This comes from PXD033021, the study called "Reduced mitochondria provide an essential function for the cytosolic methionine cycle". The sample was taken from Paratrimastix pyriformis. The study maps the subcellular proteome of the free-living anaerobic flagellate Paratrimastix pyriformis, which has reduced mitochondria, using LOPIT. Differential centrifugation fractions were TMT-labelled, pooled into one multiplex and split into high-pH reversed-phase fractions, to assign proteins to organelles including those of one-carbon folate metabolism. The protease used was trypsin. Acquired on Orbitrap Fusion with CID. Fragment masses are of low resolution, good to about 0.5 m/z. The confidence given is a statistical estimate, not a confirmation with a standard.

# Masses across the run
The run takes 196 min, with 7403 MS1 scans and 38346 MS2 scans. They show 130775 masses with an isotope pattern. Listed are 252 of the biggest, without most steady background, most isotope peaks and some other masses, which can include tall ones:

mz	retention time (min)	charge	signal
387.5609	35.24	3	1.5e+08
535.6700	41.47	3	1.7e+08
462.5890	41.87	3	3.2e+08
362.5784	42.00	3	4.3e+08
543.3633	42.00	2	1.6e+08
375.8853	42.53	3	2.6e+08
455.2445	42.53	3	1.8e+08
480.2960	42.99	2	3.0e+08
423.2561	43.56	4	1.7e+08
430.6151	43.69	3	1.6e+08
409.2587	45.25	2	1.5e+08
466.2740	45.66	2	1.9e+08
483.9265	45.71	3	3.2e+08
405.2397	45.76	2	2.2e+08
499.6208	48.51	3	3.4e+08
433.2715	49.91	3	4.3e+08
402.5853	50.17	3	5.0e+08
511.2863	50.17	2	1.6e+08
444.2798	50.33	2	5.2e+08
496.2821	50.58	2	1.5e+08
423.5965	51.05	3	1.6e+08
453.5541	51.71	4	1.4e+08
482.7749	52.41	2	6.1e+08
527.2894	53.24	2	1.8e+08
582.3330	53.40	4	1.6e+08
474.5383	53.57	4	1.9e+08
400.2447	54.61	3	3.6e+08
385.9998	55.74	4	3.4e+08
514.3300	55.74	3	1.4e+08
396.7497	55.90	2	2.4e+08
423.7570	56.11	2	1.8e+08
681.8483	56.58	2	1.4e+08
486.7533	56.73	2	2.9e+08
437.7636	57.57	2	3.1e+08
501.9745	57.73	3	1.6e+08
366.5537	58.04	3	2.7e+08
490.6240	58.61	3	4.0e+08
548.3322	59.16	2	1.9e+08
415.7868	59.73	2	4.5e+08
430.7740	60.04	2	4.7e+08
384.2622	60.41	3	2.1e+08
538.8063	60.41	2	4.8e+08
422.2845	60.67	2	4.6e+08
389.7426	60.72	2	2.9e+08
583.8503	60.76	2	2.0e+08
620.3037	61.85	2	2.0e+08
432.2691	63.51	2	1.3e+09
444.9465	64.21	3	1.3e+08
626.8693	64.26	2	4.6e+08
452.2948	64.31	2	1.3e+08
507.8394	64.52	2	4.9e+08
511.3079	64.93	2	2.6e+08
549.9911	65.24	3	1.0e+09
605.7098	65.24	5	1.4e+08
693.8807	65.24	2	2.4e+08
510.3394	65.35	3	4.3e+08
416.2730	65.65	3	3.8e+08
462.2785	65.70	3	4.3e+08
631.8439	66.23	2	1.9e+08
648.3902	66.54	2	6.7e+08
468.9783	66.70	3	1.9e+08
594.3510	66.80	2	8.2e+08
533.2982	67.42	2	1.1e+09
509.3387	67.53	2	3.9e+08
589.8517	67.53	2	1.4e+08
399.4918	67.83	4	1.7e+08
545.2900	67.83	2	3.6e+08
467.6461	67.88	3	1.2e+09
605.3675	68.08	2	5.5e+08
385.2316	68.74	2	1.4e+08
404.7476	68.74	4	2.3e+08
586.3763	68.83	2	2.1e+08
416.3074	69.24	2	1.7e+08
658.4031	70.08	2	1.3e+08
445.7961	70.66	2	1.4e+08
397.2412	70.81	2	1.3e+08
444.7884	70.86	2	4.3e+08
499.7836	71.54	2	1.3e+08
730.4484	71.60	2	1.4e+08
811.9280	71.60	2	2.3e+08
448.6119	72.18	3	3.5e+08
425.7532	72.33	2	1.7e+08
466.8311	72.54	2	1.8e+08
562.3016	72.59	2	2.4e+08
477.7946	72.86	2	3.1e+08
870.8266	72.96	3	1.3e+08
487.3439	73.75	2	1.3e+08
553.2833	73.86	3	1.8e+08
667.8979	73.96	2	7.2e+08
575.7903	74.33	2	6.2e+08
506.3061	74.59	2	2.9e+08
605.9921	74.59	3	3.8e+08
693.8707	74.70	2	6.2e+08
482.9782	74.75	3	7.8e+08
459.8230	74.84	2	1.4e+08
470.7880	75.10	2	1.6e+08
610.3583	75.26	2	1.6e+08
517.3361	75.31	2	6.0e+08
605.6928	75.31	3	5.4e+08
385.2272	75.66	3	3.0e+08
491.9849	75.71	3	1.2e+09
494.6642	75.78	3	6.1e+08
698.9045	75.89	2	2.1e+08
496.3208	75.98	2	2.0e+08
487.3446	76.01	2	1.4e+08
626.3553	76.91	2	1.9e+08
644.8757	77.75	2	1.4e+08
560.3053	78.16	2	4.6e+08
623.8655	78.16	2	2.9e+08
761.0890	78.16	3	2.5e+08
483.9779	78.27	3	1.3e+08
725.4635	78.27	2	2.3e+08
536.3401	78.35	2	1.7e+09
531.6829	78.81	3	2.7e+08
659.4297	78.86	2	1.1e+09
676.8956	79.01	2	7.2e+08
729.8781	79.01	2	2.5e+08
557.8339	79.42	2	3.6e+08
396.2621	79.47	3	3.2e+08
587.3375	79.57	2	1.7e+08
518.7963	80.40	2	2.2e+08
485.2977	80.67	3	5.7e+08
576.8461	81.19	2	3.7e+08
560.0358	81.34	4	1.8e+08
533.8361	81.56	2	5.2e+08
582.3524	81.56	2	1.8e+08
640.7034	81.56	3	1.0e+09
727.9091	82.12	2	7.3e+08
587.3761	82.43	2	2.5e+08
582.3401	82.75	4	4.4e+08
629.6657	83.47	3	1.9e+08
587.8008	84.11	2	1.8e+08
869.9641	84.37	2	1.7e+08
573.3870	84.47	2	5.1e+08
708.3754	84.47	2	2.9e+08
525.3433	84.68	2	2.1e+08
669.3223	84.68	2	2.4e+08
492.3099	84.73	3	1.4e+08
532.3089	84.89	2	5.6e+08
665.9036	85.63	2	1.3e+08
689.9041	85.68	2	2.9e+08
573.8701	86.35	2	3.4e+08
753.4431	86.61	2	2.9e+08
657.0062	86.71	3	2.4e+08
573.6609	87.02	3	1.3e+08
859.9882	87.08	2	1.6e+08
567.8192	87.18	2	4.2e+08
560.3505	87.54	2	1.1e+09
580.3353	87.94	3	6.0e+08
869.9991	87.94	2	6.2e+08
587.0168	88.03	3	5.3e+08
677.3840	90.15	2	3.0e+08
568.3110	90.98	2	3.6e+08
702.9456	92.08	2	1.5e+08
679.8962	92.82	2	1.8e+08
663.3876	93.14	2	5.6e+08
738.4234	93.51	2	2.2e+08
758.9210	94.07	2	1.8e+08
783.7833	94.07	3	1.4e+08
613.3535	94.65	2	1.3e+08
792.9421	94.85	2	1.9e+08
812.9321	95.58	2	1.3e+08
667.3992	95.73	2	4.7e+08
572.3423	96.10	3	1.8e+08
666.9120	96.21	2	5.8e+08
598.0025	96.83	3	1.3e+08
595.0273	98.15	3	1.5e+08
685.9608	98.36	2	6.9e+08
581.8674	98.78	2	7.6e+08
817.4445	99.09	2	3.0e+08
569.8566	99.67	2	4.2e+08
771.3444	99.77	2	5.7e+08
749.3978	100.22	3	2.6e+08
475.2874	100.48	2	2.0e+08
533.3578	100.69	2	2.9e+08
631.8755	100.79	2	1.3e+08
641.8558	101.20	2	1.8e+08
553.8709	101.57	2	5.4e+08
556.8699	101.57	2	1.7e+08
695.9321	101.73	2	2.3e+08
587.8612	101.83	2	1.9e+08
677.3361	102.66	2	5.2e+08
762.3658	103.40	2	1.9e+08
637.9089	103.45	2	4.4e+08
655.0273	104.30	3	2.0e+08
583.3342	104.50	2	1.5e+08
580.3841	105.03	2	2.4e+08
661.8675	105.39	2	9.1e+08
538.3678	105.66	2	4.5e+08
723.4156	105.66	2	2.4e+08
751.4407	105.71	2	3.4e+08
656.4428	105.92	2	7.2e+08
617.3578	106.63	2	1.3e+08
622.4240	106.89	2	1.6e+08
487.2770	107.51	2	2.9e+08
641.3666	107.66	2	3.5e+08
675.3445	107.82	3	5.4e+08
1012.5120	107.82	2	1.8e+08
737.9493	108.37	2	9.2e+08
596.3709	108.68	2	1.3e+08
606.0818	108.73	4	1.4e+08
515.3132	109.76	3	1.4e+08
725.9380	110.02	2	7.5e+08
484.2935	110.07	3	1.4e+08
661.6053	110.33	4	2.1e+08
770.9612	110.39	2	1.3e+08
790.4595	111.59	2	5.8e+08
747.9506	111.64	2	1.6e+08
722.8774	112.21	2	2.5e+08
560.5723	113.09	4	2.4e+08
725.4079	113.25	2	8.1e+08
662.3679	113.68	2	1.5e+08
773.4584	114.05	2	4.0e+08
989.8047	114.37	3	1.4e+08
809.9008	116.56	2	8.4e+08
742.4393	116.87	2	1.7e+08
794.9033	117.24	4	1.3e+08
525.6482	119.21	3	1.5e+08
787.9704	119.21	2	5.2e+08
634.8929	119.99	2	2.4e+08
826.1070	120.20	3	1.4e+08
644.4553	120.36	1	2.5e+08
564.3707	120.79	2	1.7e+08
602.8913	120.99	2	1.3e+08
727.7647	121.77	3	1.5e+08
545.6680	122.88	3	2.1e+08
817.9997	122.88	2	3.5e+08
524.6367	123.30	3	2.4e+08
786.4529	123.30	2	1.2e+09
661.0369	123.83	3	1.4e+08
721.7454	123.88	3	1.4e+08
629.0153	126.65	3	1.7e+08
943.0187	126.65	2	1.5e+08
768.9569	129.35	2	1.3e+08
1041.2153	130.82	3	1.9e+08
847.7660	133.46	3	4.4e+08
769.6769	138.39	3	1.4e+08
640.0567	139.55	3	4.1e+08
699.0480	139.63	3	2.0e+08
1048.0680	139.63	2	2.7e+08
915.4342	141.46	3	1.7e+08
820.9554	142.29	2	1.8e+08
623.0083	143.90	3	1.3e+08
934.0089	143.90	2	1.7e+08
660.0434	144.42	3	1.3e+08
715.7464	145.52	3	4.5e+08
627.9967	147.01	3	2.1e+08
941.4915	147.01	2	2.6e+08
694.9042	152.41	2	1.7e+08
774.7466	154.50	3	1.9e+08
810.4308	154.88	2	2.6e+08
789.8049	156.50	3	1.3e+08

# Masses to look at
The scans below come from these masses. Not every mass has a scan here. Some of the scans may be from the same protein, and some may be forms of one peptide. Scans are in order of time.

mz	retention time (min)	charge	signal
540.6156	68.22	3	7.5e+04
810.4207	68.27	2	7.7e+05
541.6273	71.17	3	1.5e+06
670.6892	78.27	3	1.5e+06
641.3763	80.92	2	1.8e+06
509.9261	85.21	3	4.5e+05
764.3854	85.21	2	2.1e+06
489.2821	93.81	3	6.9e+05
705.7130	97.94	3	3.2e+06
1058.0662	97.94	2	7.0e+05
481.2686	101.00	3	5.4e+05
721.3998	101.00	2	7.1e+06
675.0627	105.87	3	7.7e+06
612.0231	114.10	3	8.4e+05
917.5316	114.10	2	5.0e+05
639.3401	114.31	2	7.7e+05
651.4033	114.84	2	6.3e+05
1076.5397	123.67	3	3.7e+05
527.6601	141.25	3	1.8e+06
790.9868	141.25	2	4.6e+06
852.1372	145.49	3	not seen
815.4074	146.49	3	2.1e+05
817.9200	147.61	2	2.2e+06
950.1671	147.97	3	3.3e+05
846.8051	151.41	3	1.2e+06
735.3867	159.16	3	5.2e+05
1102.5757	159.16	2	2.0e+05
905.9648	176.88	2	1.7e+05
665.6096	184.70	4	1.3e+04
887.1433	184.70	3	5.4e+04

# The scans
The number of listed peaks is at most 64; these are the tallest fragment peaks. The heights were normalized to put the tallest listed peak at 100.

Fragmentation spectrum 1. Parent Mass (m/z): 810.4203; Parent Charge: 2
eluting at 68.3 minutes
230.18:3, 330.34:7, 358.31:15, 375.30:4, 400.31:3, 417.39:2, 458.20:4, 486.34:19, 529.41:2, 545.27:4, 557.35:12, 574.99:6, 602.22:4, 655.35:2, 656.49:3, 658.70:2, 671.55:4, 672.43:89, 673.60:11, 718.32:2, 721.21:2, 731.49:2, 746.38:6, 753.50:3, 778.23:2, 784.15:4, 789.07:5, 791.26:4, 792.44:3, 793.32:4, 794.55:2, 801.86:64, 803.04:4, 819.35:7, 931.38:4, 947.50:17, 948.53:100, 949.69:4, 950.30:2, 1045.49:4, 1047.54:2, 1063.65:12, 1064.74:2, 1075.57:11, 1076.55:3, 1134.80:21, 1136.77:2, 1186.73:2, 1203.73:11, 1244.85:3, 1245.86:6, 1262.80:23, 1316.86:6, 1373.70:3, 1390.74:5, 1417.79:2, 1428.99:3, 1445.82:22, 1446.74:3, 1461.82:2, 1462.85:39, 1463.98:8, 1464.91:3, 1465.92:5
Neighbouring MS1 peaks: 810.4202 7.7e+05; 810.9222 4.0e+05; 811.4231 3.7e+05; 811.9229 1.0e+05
Candidate: (+229.16)-QQADFQQQLER [0.99]
Source protein: F-box domain-containing protein (PAPYR_2177, A0ABQ8UQY8)
Peak assignments:
948.53: y7
672.43: b4
801.86: precursor-H2O++
1262.80: y10
1445.82: b10
1134.80: y9
486.34: b2
947.50: b6
358.31: b1
1063.65: y8
557.35: b3
1203.73: b8
1075.57: b7
819.35: b5
330.34: a1
1316.86: b9
949.69: y7 isotope
1045.49: y8-H2O
545.27: y4
1446.74: b10 isotope
656.49: y5-NH3
400.31: y3-NH3
1076.55: b7 isotope
529.41: a3
417.39: y3
1186.73: b8-NH3
1417.79: a10
1064.74: y8 isotope

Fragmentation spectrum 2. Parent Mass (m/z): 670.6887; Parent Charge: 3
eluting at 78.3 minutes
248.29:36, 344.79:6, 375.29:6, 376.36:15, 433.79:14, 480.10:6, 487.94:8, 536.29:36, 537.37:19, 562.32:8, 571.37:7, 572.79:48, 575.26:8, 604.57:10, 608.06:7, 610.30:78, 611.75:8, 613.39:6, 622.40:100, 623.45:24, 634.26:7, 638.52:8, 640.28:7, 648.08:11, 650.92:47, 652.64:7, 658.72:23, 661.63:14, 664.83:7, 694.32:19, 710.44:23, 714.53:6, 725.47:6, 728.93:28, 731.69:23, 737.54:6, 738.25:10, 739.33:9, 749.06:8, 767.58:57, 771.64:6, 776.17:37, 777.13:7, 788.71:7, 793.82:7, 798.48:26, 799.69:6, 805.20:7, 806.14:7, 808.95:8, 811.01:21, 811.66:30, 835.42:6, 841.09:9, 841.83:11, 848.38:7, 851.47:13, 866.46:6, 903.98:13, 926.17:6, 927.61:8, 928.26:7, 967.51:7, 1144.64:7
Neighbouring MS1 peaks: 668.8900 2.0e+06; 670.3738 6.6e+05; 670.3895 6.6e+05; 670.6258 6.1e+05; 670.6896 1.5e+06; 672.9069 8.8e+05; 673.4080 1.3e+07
Candidate: (+229.16)-AVLSGC(+57.02)AAGGAVGSSC(+57.02)K(+229.16) [0.99]
Source protein: Uncharacterized protein (PAPYR_10063, A0ABQ8U8G9)
Peak assignments:
622.40: b12++
767.58: y5
572.79: b11++
650.92: b13++
536.29: y2
728.93: b15-H2O++
623.45: y3
710.44: y4
694.32: b14++
376.36: y1
433.79: y6++
738.25: b15++
808.95: b16-H2O++
806.14: y15++
1144.64: b11
866.46: y6
613.39: b12-H2O++

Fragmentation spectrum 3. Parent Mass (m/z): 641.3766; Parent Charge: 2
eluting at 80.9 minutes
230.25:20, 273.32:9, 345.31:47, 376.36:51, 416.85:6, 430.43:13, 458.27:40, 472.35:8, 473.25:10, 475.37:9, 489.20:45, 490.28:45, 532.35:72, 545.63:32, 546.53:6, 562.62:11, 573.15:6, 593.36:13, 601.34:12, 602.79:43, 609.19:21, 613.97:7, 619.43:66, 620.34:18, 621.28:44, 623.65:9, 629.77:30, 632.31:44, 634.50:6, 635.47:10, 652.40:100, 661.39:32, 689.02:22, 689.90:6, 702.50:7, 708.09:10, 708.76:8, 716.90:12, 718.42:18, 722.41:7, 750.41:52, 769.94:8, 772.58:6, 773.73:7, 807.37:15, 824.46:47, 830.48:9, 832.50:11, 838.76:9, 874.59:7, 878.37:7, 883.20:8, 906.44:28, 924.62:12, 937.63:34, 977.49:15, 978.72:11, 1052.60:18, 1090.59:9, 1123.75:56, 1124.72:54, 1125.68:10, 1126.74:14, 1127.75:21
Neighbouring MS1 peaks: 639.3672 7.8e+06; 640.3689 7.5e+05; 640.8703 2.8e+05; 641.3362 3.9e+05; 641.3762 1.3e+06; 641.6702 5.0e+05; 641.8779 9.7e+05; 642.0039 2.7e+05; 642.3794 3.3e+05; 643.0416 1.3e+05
Candidate: (+229.16)-DLYEGVK(+229.16) [0.99]
Source protein: Cation channel family protein (PAPYR_841, A0ABQ8UZM6)
Peak assignments:
532.35: y3
750.41: b4
376.36: y1
345.31: b1
824.46: y5
632.31: precursor-H2O++
621.28: b3
458.27: b2
937.63: y6
661.39: y4
906.44: b6
807.37: b5
593.36: a3
475.37: y2
722.41: a4

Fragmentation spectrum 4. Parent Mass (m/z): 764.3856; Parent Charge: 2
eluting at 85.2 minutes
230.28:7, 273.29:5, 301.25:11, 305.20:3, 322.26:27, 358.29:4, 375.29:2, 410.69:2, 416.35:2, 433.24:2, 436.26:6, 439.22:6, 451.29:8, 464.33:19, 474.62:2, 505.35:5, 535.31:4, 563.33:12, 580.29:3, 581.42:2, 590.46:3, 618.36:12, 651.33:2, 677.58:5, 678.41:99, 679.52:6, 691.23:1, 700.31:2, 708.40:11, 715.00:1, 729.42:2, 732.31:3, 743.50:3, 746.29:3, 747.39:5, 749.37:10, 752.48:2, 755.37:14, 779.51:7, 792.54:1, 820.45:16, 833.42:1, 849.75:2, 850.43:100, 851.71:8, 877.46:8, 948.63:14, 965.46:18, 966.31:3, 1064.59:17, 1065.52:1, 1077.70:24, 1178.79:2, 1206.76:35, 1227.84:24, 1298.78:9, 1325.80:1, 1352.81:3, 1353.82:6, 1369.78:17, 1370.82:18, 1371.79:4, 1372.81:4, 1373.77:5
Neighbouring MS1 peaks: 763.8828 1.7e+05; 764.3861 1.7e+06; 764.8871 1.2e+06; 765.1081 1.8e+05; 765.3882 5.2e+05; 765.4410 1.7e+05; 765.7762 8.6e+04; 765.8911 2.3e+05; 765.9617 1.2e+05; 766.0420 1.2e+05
Candidate: (+229.16)-AYVDAAGAEEFR [0.99]
Source protein: Cation channel family protein (PAPYR_841, A0ABQ8UZM6)
Peak assignments:
850.43: y8
678.41: b4
1206.76: b10
322.26: y2
1077.70: b9
464.33: b2
965.46: y9
1064.59: y10
820.45: b6
948.63: b8
755.37: precursor-H2O++
563.33: b3 or y4-NH3
301.25: b1
708.40: y6
749.37: b5
451.29: y3
877.46: b7
779.51: y7
1353.82: b11
436.26: a2
679.52: b4 isotope
273.29: a1
535.31: a3
580.29: y4
305.20: y2-NH3
966.31: y9 isotope
651.33: y5
433.24: y3-H2O
581.42: y4 isotope
1065.52: y10 isotope
833.42: y8-NH3

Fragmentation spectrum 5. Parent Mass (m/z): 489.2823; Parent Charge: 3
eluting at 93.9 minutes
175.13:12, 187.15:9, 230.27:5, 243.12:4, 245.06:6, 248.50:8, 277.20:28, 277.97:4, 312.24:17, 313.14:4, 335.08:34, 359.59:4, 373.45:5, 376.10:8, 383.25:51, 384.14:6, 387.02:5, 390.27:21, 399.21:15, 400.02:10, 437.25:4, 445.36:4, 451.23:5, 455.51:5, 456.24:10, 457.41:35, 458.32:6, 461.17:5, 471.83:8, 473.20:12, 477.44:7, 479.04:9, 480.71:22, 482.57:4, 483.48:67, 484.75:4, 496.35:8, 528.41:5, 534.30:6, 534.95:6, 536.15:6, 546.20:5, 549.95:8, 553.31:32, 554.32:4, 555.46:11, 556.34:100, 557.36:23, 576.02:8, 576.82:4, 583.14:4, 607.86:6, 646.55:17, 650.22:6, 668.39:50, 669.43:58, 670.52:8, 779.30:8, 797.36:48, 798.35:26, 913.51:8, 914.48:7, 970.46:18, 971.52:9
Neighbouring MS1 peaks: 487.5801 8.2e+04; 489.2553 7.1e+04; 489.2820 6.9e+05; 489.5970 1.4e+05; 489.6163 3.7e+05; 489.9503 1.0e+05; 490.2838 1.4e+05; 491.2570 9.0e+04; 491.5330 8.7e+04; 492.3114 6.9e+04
Candidate: (+229.16)-LNVLEDGLAHR [0.99]
Source protein: F-box domain-containing protein (PAPYR_2177, A0ABQ8UQY8)
Peak assignments:
556.34: b3
483.48: precursor-H2O+++
669.43: b4
383.25: y3
668.39: y6
797.36: y7
457.41: b6++
335.08: y6++
553.31: y5
277.20: y5++
798.35: y7 isotope
557.36: b3 isotope
390.27: y7-H2O++
970.46: b7
646.55: b10++
312.24: y2
399.21: y7++
175.13: y1
456.24: y8++
971.52: b7 isotope
670.52: b4 isotope
913.51: b6
384.14: y3 isotope
528.41: a3
554.32: y5 isotope

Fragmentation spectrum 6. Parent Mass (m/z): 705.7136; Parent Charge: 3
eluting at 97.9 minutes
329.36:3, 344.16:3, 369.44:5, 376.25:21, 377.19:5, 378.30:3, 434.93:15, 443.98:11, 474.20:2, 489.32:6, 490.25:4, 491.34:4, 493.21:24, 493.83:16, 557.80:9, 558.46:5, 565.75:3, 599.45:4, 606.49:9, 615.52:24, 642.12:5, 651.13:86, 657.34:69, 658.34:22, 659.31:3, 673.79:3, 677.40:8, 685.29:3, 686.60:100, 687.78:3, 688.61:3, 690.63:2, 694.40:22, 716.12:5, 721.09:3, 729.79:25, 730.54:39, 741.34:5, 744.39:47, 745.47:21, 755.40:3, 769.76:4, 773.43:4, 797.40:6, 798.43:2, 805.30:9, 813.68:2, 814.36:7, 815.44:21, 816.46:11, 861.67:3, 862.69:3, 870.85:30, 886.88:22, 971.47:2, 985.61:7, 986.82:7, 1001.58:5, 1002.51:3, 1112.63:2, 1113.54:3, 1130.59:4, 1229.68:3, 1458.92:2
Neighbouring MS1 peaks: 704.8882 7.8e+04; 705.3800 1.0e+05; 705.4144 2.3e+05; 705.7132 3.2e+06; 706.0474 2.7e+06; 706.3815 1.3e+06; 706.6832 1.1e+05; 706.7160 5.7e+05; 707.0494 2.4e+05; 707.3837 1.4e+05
Candidate: (+229.16)-VAAQSSLVEDAASPAIGGSR [0.99]
Source protein: Major facilitator superfamily permease (PAPYR_4441, A0ABQ8UKE4)
Peak assignments:
686.60: b12++ or b5
651.13: b11++
657.34: y7
744.39: y8
870.85: b16++
729.79: b13++
615.52: y13++ or b10++
658.34: y7 isotope
815.44: y9
745.47: y8 isotope
376.25: y4
816.46: y9 isotope
443.98: y10++
805.30: b15-H2O++
606.49: b10-H2O++ or y13-H2O++
677.40: b12-H2O++
985.61: b8
489.32: y5
797.40: y9-H2O
1001.58: y11
377.19: y4 isotope
773.43: b6
599.45: b4
1130.59: y12
861.67: b16-H2O++
565.75: y12++
1002.51: y11 isotope
755.40: b6-H2O
721.09: b13-H2O++
1458.92: b13

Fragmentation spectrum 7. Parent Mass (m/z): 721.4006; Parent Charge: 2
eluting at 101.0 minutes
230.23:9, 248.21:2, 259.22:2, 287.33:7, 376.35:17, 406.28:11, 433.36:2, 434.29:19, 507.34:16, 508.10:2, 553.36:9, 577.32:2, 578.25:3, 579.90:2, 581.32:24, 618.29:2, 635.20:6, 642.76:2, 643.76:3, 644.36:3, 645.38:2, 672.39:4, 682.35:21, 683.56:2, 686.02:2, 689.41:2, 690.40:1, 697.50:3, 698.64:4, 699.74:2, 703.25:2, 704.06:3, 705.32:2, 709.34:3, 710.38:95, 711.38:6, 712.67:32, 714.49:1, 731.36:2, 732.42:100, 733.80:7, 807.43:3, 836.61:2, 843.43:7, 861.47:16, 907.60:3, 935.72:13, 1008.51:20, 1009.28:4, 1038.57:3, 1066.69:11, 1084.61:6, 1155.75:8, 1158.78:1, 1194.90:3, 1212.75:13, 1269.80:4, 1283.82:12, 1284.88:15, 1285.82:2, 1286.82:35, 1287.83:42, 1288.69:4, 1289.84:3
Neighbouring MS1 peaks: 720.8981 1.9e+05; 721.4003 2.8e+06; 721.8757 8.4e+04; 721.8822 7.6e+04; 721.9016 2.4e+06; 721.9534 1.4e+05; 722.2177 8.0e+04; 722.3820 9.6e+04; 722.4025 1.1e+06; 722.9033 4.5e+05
Candidate: (+229.16)-GFFEPQMK(+229.16) [0.99]
Source protein: FHA domain-interacting nucleolar phosphoprotein (PAPYR_1339, A0ABQ8UUE3)
Peak assignments:
732.42: y4
710.38: b4
712.67: precursor-H2O++
581.32: b3
682.35: a4
1008.51: y6
434.29: b2
376.35: y1
507.34: y2
861.47: y5
406.28: a2
1066.69: b7
553.36: a3
1155.75: y7
843.43: y5-H2O
287.33: b1
711.38: b4 isotope
807.43: b5
1038.57: a7
907.60: a6
578.25: y7++
259.22: a1

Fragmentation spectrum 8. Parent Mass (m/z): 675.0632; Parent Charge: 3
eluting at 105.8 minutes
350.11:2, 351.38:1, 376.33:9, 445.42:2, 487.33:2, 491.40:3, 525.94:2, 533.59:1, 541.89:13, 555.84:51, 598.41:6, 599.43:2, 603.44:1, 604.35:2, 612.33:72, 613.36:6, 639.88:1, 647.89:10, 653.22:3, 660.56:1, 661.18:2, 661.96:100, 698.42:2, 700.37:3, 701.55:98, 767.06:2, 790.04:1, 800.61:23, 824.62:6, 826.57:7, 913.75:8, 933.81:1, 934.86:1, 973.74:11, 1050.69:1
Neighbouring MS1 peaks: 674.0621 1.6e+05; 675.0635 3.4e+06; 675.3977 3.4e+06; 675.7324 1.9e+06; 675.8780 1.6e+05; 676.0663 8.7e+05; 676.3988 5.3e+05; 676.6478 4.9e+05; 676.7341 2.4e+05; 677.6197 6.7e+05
Candidate: (+229.16)-NTPGVQFHLVPIDK(+229.16) [0.99]
Source protein: Uncharacterized protein (PAPYR_9314, A0ABQ8U8M2)
Peak assignments:
661.96: b10++
701.55: y4
612.33: b9++
555.84: b8++
800.61: y5
973.74: b7
376.33: y1
913.75: y6
826.57: b6
824.62: b13++
491.40: y2
604.35: y3
525.94: y7++
487.33: b7++

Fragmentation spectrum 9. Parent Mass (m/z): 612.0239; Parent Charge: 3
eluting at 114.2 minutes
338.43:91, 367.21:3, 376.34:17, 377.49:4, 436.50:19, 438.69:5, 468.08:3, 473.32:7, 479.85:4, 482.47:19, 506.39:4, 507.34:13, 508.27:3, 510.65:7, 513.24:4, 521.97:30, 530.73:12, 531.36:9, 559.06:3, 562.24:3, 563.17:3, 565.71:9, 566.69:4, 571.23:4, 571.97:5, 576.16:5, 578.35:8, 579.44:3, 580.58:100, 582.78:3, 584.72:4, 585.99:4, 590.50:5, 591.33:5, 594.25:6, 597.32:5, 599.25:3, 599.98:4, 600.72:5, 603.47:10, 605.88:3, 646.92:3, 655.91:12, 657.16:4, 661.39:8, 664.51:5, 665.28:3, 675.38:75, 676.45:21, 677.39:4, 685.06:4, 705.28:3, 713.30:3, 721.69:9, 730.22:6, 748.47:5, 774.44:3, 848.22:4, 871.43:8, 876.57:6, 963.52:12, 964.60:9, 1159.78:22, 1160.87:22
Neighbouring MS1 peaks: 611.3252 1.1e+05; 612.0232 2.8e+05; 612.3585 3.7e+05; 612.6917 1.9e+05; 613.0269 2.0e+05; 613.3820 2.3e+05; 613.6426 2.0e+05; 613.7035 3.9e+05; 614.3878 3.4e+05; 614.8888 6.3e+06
Candidate: (+229.16)-YLIQESPVPAMK(+229.16) [0.99]
Source protein: Cation channel family protein (PAPYR_841, A0ABQ8UZM6)
Peak assignments:
580.58: b8++
338.43: y4++
675.38: y4
521.97: b7-H2O++
1159.78: b8
676.45: y4 isotope
436.50: y6++
482.47: b6++
376.34: y1
507.34: y2
963.52: b6
530.73: b7++
964.60: b6 isotope
721.69: y11++
578.35: y3
871.43: y6
876.57: b5
664.51: b10++
506.39: b2
479.85: y7++
377.49: y1 isotope
774.44: y5
579.44: y3 isotope
508.27: y2 isotope

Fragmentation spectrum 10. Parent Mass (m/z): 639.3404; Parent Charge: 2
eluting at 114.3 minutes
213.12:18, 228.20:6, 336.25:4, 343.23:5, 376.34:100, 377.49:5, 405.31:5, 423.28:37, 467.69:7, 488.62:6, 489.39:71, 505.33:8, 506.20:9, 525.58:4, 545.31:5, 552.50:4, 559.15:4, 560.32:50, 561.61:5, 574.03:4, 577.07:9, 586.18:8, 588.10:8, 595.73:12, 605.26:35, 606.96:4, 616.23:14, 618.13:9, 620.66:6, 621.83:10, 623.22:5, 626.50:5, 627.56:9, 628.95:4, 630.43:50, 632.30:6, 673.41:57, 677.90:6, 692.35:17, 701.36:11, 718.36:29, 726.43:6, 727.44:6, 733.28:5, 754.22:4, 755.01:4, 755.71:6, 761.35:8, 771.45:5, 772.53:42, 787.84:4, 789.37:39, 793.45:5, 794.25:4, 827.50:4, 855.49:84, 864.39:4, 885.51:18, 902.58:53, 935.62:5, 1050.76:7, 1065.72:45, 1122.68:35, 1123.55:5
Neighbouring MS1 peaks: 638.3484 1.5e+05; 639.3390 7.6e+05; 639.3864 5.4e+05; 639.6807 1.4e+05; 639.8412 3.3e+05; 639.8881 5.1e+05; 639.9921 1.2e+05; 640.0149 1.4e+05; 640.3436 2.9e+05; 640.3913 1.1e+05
Candidate: (+229.16)-DISFYPIGH [0.95]
Source protein: Cation channel family protein (PAPYR_841, A0ABQ8UZM6)
Peak assignments:
855.49: b5
630.43: precursor-H2O++
1065.72: b7
423.28: y4
1122.68: b8
213.12: y2
692.35: b4
1123.55: b8 isotope
545.31: b3
405.31: y4-H2O
827.50: a5

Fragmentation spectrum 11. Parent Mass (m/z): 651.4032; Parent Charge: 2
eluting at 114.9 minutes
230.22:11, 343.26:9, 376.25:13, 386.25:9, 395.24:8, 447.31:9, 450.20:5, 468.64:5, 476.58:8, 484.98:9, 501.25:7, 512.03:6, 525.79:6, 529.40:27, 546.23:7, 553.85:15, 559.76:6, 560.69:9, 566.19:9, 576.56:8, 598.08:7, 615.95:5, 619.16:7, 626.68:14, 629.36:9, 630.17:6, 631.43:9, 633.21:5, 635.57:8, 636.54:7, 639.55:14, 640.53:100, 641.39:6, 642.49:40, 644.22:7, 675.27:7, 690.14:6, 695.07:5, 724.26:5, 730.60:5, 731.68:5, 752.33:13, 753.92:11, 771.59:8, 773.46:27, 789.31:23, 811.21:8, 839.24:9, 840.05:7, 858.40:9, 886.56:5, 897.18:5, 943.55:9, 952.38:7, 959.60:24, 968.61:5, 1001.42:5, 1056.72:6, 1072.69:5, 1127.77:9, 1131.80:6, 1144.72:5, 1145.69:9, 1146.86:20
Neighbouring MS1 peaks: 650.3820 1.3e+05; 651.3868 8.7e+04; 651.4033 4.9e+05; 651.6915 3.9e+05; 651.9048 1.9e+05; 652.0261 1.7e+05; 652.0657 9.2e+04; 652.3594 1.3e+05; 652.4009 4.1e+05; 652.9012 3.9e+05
Candidate: (+229.16)-LTSLELGLAR [0.99]
Source protein: Uncharacterized protein (PAPYR_4219, A0ABQ8ULX7)
Peak assignments:
642.49: precursor-H2O++
529.40: y5
773.46: b5
959.60: y9
858.40: y8
386.25: y7++
343.26: b1
943.55: b7
1127.77: b9
771.59: y7
1056.72: b8
886.56: b6

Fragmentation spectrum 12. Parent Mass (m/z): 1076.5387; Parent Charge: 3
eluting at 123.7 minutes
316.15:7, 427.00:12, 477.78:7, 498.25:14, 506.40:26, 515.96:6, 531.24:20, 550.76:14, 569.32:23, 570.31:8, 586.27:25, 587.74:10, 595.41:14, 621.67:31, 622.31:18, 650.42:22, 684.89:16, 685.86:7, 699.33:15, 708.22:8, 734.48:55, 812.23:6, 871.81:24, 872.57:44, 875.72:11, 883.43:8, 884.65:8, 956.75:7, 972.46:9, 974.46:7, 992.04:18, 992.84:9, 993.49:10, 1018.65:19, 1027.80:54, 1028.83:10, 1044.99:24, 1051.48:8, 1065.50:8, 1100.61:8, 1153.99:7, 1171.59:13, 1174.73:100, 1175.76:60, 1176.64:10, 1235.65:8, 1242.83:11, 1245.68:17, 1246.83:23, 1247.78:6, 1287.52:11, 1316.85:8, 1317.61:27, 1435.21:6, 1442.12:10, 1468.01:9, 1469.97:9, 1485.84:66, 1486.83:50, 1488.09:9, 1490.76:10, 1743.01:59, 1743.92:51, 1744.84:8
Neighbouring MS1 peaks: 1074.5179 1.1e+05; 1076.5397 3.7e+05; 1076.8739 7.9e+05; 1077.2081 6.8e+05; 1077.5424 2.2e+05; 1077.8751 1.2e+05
Candidate: (+229.16)-EGDPATATGAAAGSVPAEEAAPQLQLSFADR [0.90]
Source protein: Cation channel family protein (PAPYR_841, A0ABQ8UZM6)
Peak assignments:
1174.73: y10
1485.84: b15
1175.76: y10 isotope
1743.01: y16
734.48: b15-H2O++
1027.80: b21++
1743.92: y16 isotope
1486.83: b15 isotope
1317.61: b26++
871.81: y16++ or b7
531.24: b3
1018.65: b21-H2O++
992.04: b20++
1245.68: y11
699.33: b5
595.41: y5
1171.59: b11
1242.83: b12
993.49: y19++
972.46: b8
1469.97: b29++
1316.85: y12
1100.61: b10
708.22: y6
1435.21: y30++

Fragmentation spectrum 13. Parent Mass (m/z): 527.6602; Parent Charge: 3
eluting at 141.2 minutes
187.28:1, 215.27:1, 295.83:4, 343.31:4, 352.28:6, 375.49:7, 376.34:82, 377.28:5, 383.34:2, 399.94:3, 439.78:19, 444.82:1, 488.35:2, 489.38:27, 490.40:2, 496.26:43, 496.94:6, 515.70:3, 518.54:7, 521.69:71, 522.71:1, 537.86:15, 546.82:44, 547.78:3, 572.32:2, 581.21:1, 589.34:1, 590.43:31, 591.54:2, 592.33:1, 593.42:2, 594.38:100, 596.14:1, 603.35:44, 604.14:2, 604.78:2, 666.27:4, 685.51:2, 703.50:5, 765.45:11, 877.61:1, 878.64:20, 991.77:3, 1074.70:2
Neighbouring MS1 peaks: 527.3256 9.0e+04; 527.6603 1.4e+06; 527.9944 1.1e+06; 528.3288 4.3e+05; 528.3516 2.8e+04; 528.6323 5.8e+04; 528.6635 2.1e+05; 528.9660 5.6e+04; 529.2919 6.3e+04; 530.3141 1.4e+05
Candidate: (+229.16)-SFSDVLLTLK(+229.16) [0.99]
Source protein: Major facilitator superfamily permease (PAPYR_4441, A0ABQ8UKE4)
Peak assignments:
594.38: b9-H2O++
376.34: y1
521.69: precursor-H2O+++
603.35: b9++
546.82: b8++
496.26: b7++
590.43: y3
489.38: y2
878.64: b6
439.78: b6++
537.86: b8-H2O++
765.45: b5
352.28: y4++
377.28: y1 isotope
703.50: y4
666.27: b4
295.83: y3++
991.77: b7
399.94: y5-H2O++
685.51: y4-H2O
383.34: b5++
591.54: y3 isotope
490.40: y2 isotope

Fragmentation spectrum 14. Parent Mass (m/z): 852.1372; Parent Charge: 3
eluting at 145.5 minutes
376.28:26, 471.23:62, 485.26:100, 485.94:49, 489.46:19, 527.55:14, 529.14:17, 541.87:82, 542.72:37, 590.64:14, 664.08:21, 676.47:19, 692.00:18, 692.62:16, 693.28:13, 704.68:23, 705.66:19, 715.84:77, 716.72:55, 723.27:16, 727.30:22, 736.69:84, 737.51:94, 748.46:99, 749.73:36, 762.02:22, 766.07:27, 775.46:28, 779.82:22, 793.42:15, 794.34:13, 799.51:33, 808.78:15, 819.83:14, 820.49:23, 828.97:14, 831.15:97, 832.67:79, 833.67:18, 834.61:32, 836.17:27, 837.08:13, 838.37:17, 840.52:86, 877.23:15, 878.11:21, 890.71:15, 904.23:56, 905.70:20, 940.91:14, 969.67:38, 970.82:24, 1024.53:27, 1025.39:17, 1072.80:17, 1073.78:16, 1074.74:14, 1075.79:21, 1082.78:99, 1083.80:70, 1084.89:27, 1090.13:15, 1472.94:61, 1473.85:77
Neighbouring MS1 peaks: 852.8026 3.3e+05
Candidate: (+229.16)-SVIFVGHIPFGFFEPQM(+15.99)K(+229.16) [0.99]
Source protein: FHA domain-interacting nucleolar phosphoprotein (PAPYR_1339, A0ABQ8UUE3)
Peak assignments:
485.26: b7++
1082.78: b8
748.46: y4
736.69: y10++
541.87: b8++
832.67: b6
1083.80: b8 isotope
1472.94: y10
904.23: b14++
969.67: b7
775.46: b5
1024.53: y6
766.07: b12++
376.28: y1
970.82: b7 isotope
664.08: b10++
676.47: b4
833.67: b6 isotope
1025.39: y6 isotope
692.62: b11++
793.42: y11++
890.71: y13++
1090.13: b17++
590.64: b9++

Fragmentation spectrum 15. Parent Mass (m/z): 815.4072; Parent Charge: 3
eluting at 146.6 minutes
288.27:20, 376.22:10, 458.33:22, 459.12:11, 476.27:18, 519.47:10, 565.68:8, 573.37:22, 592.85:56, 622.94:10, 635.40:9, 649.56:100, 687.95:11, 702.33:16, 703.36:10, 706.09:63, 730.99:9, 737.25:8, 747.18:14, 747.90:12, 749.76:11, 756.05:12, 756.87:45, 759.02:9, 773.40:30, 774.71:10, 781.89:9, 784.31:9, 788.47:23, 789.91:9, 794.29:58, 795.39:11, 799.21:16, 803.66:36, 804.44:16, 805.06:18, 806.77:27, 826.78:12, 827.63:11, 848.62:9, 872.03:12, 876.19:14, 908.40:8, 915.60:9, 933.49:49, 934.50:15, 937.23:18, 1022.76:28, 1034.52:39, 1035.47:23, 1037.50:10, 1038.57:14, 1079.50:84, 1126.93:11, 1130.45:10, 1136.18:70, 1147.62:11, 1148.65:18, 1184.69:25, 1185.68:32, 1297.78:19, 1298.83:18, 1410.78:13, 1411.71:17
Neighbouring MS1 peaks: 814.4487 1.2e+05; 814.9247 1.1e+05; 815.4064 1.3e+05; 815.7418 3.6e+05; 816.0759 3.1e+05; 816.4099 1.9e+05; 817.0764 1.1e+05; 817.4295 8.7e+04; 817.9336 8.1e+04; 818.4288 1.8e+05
Candidate: (+229.16)-M(+15.99)VPYGDEFLLTC(+57.02)AEDGLIR [0.99]
Source protein: Coatomer subunit delta (CopD) (PAPYR_8079, A0ABQ8UIF6)
Peak assignments:
649.56: b9++
1079.50: b17++
706.09: b10++
592.85: b8++
933.49: y8
756.87: b11++
1034.52: y9 or y18++
773.40: y7
1022.76: b16++
1184.69: b8
458.33: y4
573.37: y5 or b3
288.27: y2
1297.78: b9
1298.83: b9 isotope
476.27: b2
702.33: y6
934.50: y8 isotope
1410.78: b10
872.03: b13++
826.78: y14++
1147.62: y10
1037.50: b7
908.40: b6

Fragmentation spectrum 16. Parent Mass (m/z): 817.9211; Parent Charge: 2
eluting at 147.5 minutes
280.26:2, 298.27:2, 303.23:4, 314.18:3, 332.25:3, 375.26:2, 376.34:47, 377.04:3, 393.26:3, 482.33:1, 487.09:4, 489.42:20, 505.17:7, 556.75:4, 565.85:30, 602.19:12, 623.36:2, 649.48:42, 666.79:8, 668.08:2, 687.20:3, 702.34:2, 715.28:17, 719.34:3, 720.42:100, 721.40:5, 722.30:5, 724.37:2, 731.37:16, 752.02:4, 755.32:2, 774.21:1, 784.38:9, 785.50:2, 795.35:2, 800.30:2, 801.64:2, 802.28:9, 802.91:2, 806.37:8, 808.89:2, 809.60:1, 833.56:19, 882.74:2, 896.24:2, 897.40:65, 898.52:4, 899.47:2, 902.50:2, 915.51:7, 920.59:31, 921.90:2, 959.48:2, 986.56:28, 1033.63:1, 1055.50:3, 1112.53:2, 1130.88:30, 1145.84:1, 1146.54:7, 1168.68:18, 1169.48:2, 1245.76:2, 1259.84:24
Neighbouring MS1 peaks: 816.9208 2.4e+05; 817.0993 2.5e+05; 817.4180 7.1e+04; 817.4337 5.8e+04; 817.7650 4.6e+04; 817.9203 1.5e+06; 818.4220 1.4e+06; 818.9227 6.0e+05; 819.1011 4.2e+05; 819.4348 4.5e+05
Candidate: (+42.01)-MESDPLSIAC(+57.02)IK(+229.16) [0.99]
Source protein: Coatomer subunit zeta (PAPYR_1761, A0ABQ8US36)
Peak assignments:
720.42: y4
897.40: b8-H2O
376.34: y1
649.48: y3
920.59: y6
1130.88: y8
565.85: y8++
986.56: b9
489.42: y2
833.56: y5
715.28: b6
731.37: y11++
602.19: b5
802.28: b7
784.38: b7-H2O
666.79: y10++
505.17: b4
1146.54: b10
915.51: b8
721.40: y4 isotope
487.09: b4-H2O
898.52: b8-H2O isotope
303.23: b2
623.36: y9++
785.50: b7-H2O isotope
1245.76: y9

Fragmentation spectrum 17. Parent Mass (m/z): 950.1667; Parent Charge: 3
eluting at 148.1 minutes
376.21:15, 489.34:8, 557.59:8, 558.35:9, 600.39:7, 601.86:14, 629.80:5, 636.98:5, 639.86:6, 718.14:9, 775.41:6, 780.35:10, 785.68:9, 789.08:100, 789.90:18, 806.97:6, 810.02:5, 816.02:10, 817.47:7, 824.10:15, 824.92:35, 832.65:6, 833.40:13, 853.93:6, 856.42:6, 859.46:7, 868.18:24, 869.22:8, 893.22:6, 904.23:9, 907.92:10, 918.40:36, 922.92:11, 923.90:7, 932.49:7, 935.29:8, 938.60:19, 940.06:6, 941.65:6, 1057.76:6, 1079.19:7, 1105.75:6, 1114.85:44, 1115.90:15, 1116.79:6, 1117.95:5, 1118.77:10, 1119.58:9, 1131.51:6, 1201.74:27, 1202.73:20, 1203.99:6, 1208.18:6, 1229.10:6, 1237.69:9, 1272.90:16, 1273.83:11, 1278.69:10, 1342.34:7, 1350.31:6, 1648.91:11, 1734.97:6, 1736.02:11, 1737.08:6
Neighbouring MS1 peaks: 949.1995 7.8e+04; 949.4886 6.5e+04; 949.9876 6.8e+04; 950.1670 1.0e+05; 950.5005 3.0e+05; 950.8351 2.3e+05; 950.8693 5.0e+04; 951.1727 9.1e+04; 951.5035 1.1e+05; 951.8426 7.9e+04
Candidate: (+229.16)-TMLSLDEVC(+57.02)ANLASPALDNDIK(+229.16) [0.90]
Source protein: Cation channel family protein (PAPYR_841, A0ABQ8UZM6)
Peak assignments:
789.08: b12++
1114.85: y8
1201.74: y9
868.18: b14++
1202.73: y9 isotope
1272.90: y10
1115.90: y8 isotope
376.21: y1
833.40: y5
1273.83: y10 isotope
1118.77: b8
1278.69: b9
489.34: y2
775.41: b5
1734.97: b14
636.98: y10++

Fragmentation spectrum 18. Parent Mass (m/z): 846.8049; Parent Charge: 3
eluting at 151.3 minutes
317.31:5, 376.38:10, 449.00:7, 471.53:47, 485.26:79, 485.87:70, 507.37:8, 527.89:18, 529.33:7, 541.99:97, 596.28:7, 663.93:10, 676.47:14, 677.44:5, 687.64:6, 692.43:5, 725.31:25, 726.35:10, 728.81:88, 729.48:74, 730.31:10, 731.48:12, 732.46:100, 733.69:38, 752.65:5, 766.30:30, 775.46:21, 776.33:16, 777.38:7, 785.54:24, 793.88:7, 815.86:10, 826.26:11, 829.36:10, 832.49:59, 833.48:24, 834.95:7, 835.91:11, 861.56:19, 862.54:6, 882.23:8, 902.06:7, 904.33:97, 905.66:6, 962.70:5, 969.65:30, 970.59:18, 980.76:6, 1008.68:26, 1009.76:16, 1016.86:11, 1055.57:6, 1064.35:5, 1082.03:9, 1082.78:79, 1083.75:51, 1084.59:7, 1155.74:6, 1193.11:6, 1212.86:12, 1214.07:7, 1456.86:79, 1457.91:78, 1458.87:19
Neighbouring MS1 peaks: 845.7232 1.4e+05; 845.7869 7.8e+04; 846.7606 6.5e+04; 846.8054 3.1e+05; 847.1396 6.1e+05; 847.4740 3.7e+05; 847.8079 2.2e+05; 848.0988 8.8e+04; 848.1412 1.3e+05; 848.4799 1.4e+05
Relative to scan 14, this peptide measures about 16.00 Da lighter. Recurring here: scan 14's b7, b7++, b8++, b10++, b11++, b12++, b14++ and y1. Shifted by that mass, divided by the ion's charge: scan 14's b17++ to 1082.03, y4 to 732.46, y6 to 1008.68, y10 to 1456.86, y10++ to 728.81.
Candidate: (+229.16)-SVIFVGHIPFGFFEPQMK(+229.16) [0.99]
Source protein: FHA domain-interacting nucleolar phosphoprotein (PAPYR_1339, A0ABQ8UUE3)
Peak assignments:
732.46: y4
904.33: b14++
541.99: b8++
728.81: y10++
1456.86: y10
485.26: b7++
1457.91: y10 isotope
832.49: b6
766.30: b12++
969.65: b7
1008.68: y6
833.48: b6 isotope
785.54: y11++
775.46: b5
861.56: y5
970.59: b7 isotope
1009.76: y6 isotope
676.47: b4
1212.86: y8
1016.86: b16++
663.93: b10++
376.38: y1
1082.03: b17++
507.37: y2
529.33: b3
1155.74: y7
862.54: y5 isotope
692.43: b11++
677.44: b4 isotope
317.31: b1

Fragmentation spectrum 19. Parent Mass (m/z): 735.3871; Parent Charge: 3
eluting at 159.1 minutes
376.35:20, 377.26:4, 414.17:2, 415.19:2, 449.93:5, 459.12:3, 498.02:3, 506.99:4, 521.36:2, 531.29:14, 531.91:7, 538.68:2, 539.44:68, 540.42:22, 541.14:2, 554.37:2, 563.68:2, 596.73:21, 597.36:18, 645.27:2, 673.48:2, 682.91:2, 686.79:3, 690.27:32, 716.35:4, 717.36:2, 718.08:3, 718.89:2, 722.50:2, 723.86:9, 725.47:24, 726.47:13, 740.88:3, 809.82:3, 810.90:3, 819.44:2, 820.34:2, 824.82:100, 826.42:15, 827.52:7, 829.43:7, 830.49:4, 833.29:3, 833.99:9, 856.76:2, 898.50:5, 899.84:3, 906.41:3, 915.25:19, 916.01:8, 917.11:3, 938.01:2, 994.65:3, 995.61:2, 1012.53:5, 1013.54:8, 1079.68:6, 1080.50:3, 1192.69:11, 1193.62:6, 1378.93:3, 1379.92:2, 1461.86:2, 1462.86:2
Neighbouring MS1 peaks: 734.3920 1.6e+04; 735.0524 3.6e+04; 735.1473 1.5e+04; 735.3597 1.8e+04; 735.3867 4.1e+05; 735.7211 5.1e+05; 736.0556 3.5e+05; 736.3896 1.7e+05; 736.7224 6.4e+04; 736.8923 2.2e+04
Candidate: (+229.16)-NDDAALSYLWTWYK(+229.16) [0.99]
Source protein: WKF domain-containing protein (PAPYR_8947, A0ABQ8U9K5)
Peak assignments:
824.82: b12-H2O++
539.44: y2
690.27: b10++
725.47: y3
596.73: b9++
376.35: y1
915.25: b13++
826.42: y4
531.29: b8-H2O++
726.47: y3 isotope
1192.69: b9
829.43: b6
827.52: y4 isotope
1079.68: b8
1193.62: b9 isotope
449.93: b7-H2O++
898.50: b7-H2O
1012.53: y5
506.99: y5++
377.26: y1 isotope
716.35: b5
830.49: b6 isotope
1378.93: b10
994.65: y5-H2O
1080.50: b8 isotope
1379.92: b10 isotope
717.36: b5 isotope
645.27: b4

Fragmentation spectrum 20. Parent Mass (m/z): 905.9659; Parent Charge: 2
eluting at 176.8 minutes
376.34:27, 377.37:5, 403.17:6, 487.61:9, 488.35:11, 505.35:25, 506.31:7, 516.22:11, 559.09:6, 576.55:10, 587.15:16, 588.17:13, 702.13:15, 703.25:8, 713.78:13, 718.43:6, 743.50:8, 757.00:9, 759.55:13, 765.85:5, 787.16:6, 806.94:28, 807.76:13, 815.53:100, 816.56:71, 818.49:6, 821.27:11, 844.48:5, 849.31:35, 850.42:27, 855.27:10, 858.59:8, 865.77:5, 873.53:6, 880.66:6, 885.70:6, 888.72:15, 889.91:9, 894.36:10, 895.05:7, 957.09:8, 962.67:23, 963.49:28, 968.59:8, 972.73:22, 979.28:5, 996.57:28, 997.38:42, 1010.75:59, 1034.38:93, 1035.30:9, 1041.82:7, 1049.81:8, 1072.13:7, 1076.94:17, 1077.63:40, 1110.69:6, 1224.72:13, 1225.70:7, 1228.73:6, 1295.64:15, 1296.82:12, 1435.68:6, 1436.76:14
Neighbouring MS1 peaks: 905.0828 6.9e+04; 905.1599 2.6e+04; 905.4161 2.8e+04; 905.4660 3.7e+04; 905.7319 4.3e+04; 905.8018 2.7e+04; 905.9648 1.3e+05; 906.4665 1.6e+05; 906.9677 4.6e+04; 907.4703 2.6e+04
Candidate: unknown

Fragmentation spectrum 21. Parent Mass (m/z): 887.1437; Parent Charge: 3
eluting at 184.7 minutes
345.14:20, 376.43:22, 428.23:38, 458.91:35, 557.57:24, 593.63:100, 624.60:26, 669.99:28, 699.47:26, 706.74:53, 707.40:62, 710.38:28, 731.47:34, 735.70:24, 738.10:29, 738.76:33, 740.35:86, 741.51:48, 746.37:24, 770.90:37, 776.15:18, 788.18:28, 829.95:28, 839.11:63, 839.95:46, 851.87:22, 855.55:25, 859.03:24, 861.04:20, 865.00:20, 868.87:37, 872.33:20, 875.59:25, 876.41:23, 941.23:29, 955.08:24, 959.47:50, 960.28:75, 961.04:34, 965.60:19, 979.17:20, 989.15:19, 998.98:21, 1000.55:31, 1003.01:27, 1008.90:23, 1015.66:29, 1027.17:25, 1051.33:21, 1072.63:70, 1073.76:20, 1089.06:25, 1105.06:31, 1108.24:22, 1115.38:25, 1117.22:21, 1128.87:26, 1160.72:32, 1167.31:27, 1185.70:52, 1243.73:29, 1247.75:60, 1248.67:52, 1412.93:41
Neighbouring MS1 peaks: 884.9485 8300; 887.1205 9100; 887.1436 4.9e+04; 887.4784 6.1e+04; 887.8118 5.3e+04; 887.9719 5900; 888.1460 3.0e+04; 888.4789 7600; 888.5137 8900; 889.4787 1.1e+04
Candidate: (+229.16)-DVGETLDLLNLSC(+57.02)LFPLAFHR [0.99]
Source protein: Uncharacterized protein (PAPYR_9619, A0ABQ8U816)
Peak assignments:
740.35: y6
1072.63: b8
1247.75: y10
706.74: b11++
1248.67: y10 isotope
1185.70: b9
959.47: b7
741.51: y6 isotope
1412.93: b11
731.47: b5
1160.72: y9
1000.55: y8
1015.66: y17++
738.10: y12++
624.60: y10++
1073.76: b8 isotope
345.14: b1

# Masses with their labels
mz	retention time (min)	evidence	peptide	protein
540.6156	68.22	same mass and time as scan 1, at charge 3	(+229.16)-QQADFQQQLER	F-box domain-containing protein (A0ABQ8UQY8)
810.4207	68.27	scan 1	(+229.16)-QQADFQQQLER	F-box domain-containing protein (A0ABQ8UQY8)
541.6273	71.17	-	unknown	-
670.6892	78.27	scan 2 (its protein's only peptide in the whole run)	(+229.16)-AVLSGC(+57.02)AAGGAVGSSC(+57.02)K(+229.16)	Uncharacterized protein (A0ABQ8U8G9) (rests on one peptide)
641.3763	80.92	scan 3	(+229.16)-DLYEGVK(+229.16)	Cation channel family protein (A0ABQ8UZM6)
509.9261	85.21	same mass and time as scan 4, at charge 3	(+229.16)-AYVDAAGAEEFR	Cation channel family protein (A0ABQ8UZM6)
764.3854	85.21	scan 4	(+229.16)-AYVDAAGAEEFR	Cation channel family protein (A0ABQ8UZM6)
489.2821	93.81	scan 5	(+229.16)-LNVLEDGLAHR	F-box domain-containing protein (A0ABQ8UQY8)
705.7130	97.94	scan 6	(+229.16)-VAAQSSLVEDAASPAIGGSR	Major facilitator superfamily permease (A0ABQ8UKE4)
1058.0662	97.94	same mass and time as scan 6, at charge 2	(+229.16)-VAAQSSLVEDAASPAIGGSR	Major facilitator superfamily permease (A0ABQ8UKE4)
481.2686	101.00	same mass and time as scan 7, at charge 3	(+229.16)-GFFEPQMK(+229.16)	FHA domain-interacting nucleolar phosphoprotein (A0ABQ8UUE3)
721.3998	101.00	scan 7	(+229.16)-GFFEPQMK(+229.16)	FHA domain-interacting nucleolar phosphoprotein (A0ABQ8UUE3)
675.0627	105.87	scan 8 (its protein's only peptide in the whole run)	(+229.16)-NTPGVQFHLVPIDK(+229.16)	Uncharacterized protein (A0ABQ8U8M2) (rests on one peptide)
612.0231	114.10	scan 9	(+229.16)-YLIQESPVPAMK(+229.16)	Cation channel family protein (A0ABQ8UZM6)
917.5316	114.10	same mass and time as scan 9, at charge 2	(+229.16)-YLIQESPVPAMK(+229.16)	Cation channel family protein (A0ABQ8UZM6)
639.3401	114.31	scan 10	(+229.16)-DISFYPIGH	Cation channel family protein (A0ABQ8UZM6)
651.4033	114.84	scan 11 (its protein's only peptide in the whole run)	(+229.16)-LTSLELGLAR	Uncharacterized protein (A0ABQ8ULX7) (rests on one peptide)
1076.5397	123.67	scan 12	(+229.16)-EGDPATATGAAAGSVPAEEAAPQLQLSFADR	Cation channel family protein (A0ABQ8UZM6)
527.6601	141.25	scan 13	(+229.16)-SFSDVLLTLK(+229.16)	Major facilitator superfamily permease (A0ABQ8UKE4)
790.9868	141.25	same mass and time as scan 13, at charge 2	(+229.16)-SFSDVLLTLK(+229.16)	Major facilitator superfamily permease (A0ABQ8UKE4)
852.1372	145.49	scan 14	(+229.16)-SVIFVGHIPFGFFEPQM(+15.99)K(+229.16)	FHA domain-interacting nucleolar phosphoprotein (A0ABQ8UUE3)
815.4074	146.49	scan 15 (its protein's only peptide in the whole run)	(+229.16)-M(+15.99)VPYGDEFLLTC(+57.02)AEDGLIR	Coatomer subunit delta (CopD) (A0ABQ8UIF6) (rests on one peptide)
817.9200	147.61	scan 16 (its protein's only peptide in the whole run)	(+42.01)-MESDPLSIAC(+57.02)IK(+229.16)	Coatomer subunit zeta (A0ABQ8US36) (rests on one peptide)
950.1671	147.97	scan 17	(+229.16)-TMLSLDEVC(+57.02)ANLASPALDNDIK(+229.16)	Cation channel family protein (A0ABQ8UZM6)
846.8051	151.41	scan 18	(+229.16)-SVIFVGHIPFGFFEPQMK(+229.16)	FHA domain-interacting nucleolar phosphoprotein (A0ABQ8UUE3)
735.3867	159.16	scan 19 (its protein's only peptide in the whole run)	(+229.16)-NDDAALSYLWTWYK(+229.16)	WKF domain-containing protein (A0ABQ8U9K5) (rests on one peptide)
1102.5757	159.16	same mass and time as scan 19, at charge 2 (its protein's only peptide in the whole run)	(+229.16)-NDDAALSYLWTWYK(+229.16)	WKF domain-containing protein (A0ABQ8U9K5) (rests on one peptide)
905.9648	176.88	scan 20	unknown	-
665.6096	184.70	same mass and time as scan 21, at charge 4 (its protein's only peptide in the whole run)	(+229.16)-DVGETLDLLNLSC(+57.02)LFPLAFHR	Uncharacterized protein (A0ABQ8U816) (rests on one peptide)
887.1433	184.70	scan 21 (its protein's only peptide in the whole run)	(+229.16)-DVGETLDLLNLSC(+57.02)LFPLAFHR	Uncharacterized protein (A0ABQ8U816) (rests on one peptide)

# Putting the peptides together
- Scans 1 and 5: 2 peptides of F-box domain-containing protein (PAPYR_2177, A0ABQ8UQY8). These scans cover residues 2683-2693 and 2729-2739 of its 2979 residues.
- Scans 3, 4, 9, 10, 12 and 17: 6 peptides of Cation channel family protein (PAPYR_841, A0ABQ8UZM6). These scans cover residues 262-292, 948-959, 1072-1078, 1486-1507, 2250-2261 and 2697-2705 of its 2857 residues.
- Scans 6 and 13: 2 peptides of Major facilitator superfamily permease (PAPYR_4441, A0ABQ8UKE4). These scans cover residues 265-274 and 472-491 of its 492 residues.
- Scans 7, 14 and 18: 2 peptides of FHA domain-interacting nucleolar phosphoprotein (PAPYR_1339, A0ABQ8UUE3). These scans cover residues 62-79 of its 260 residues.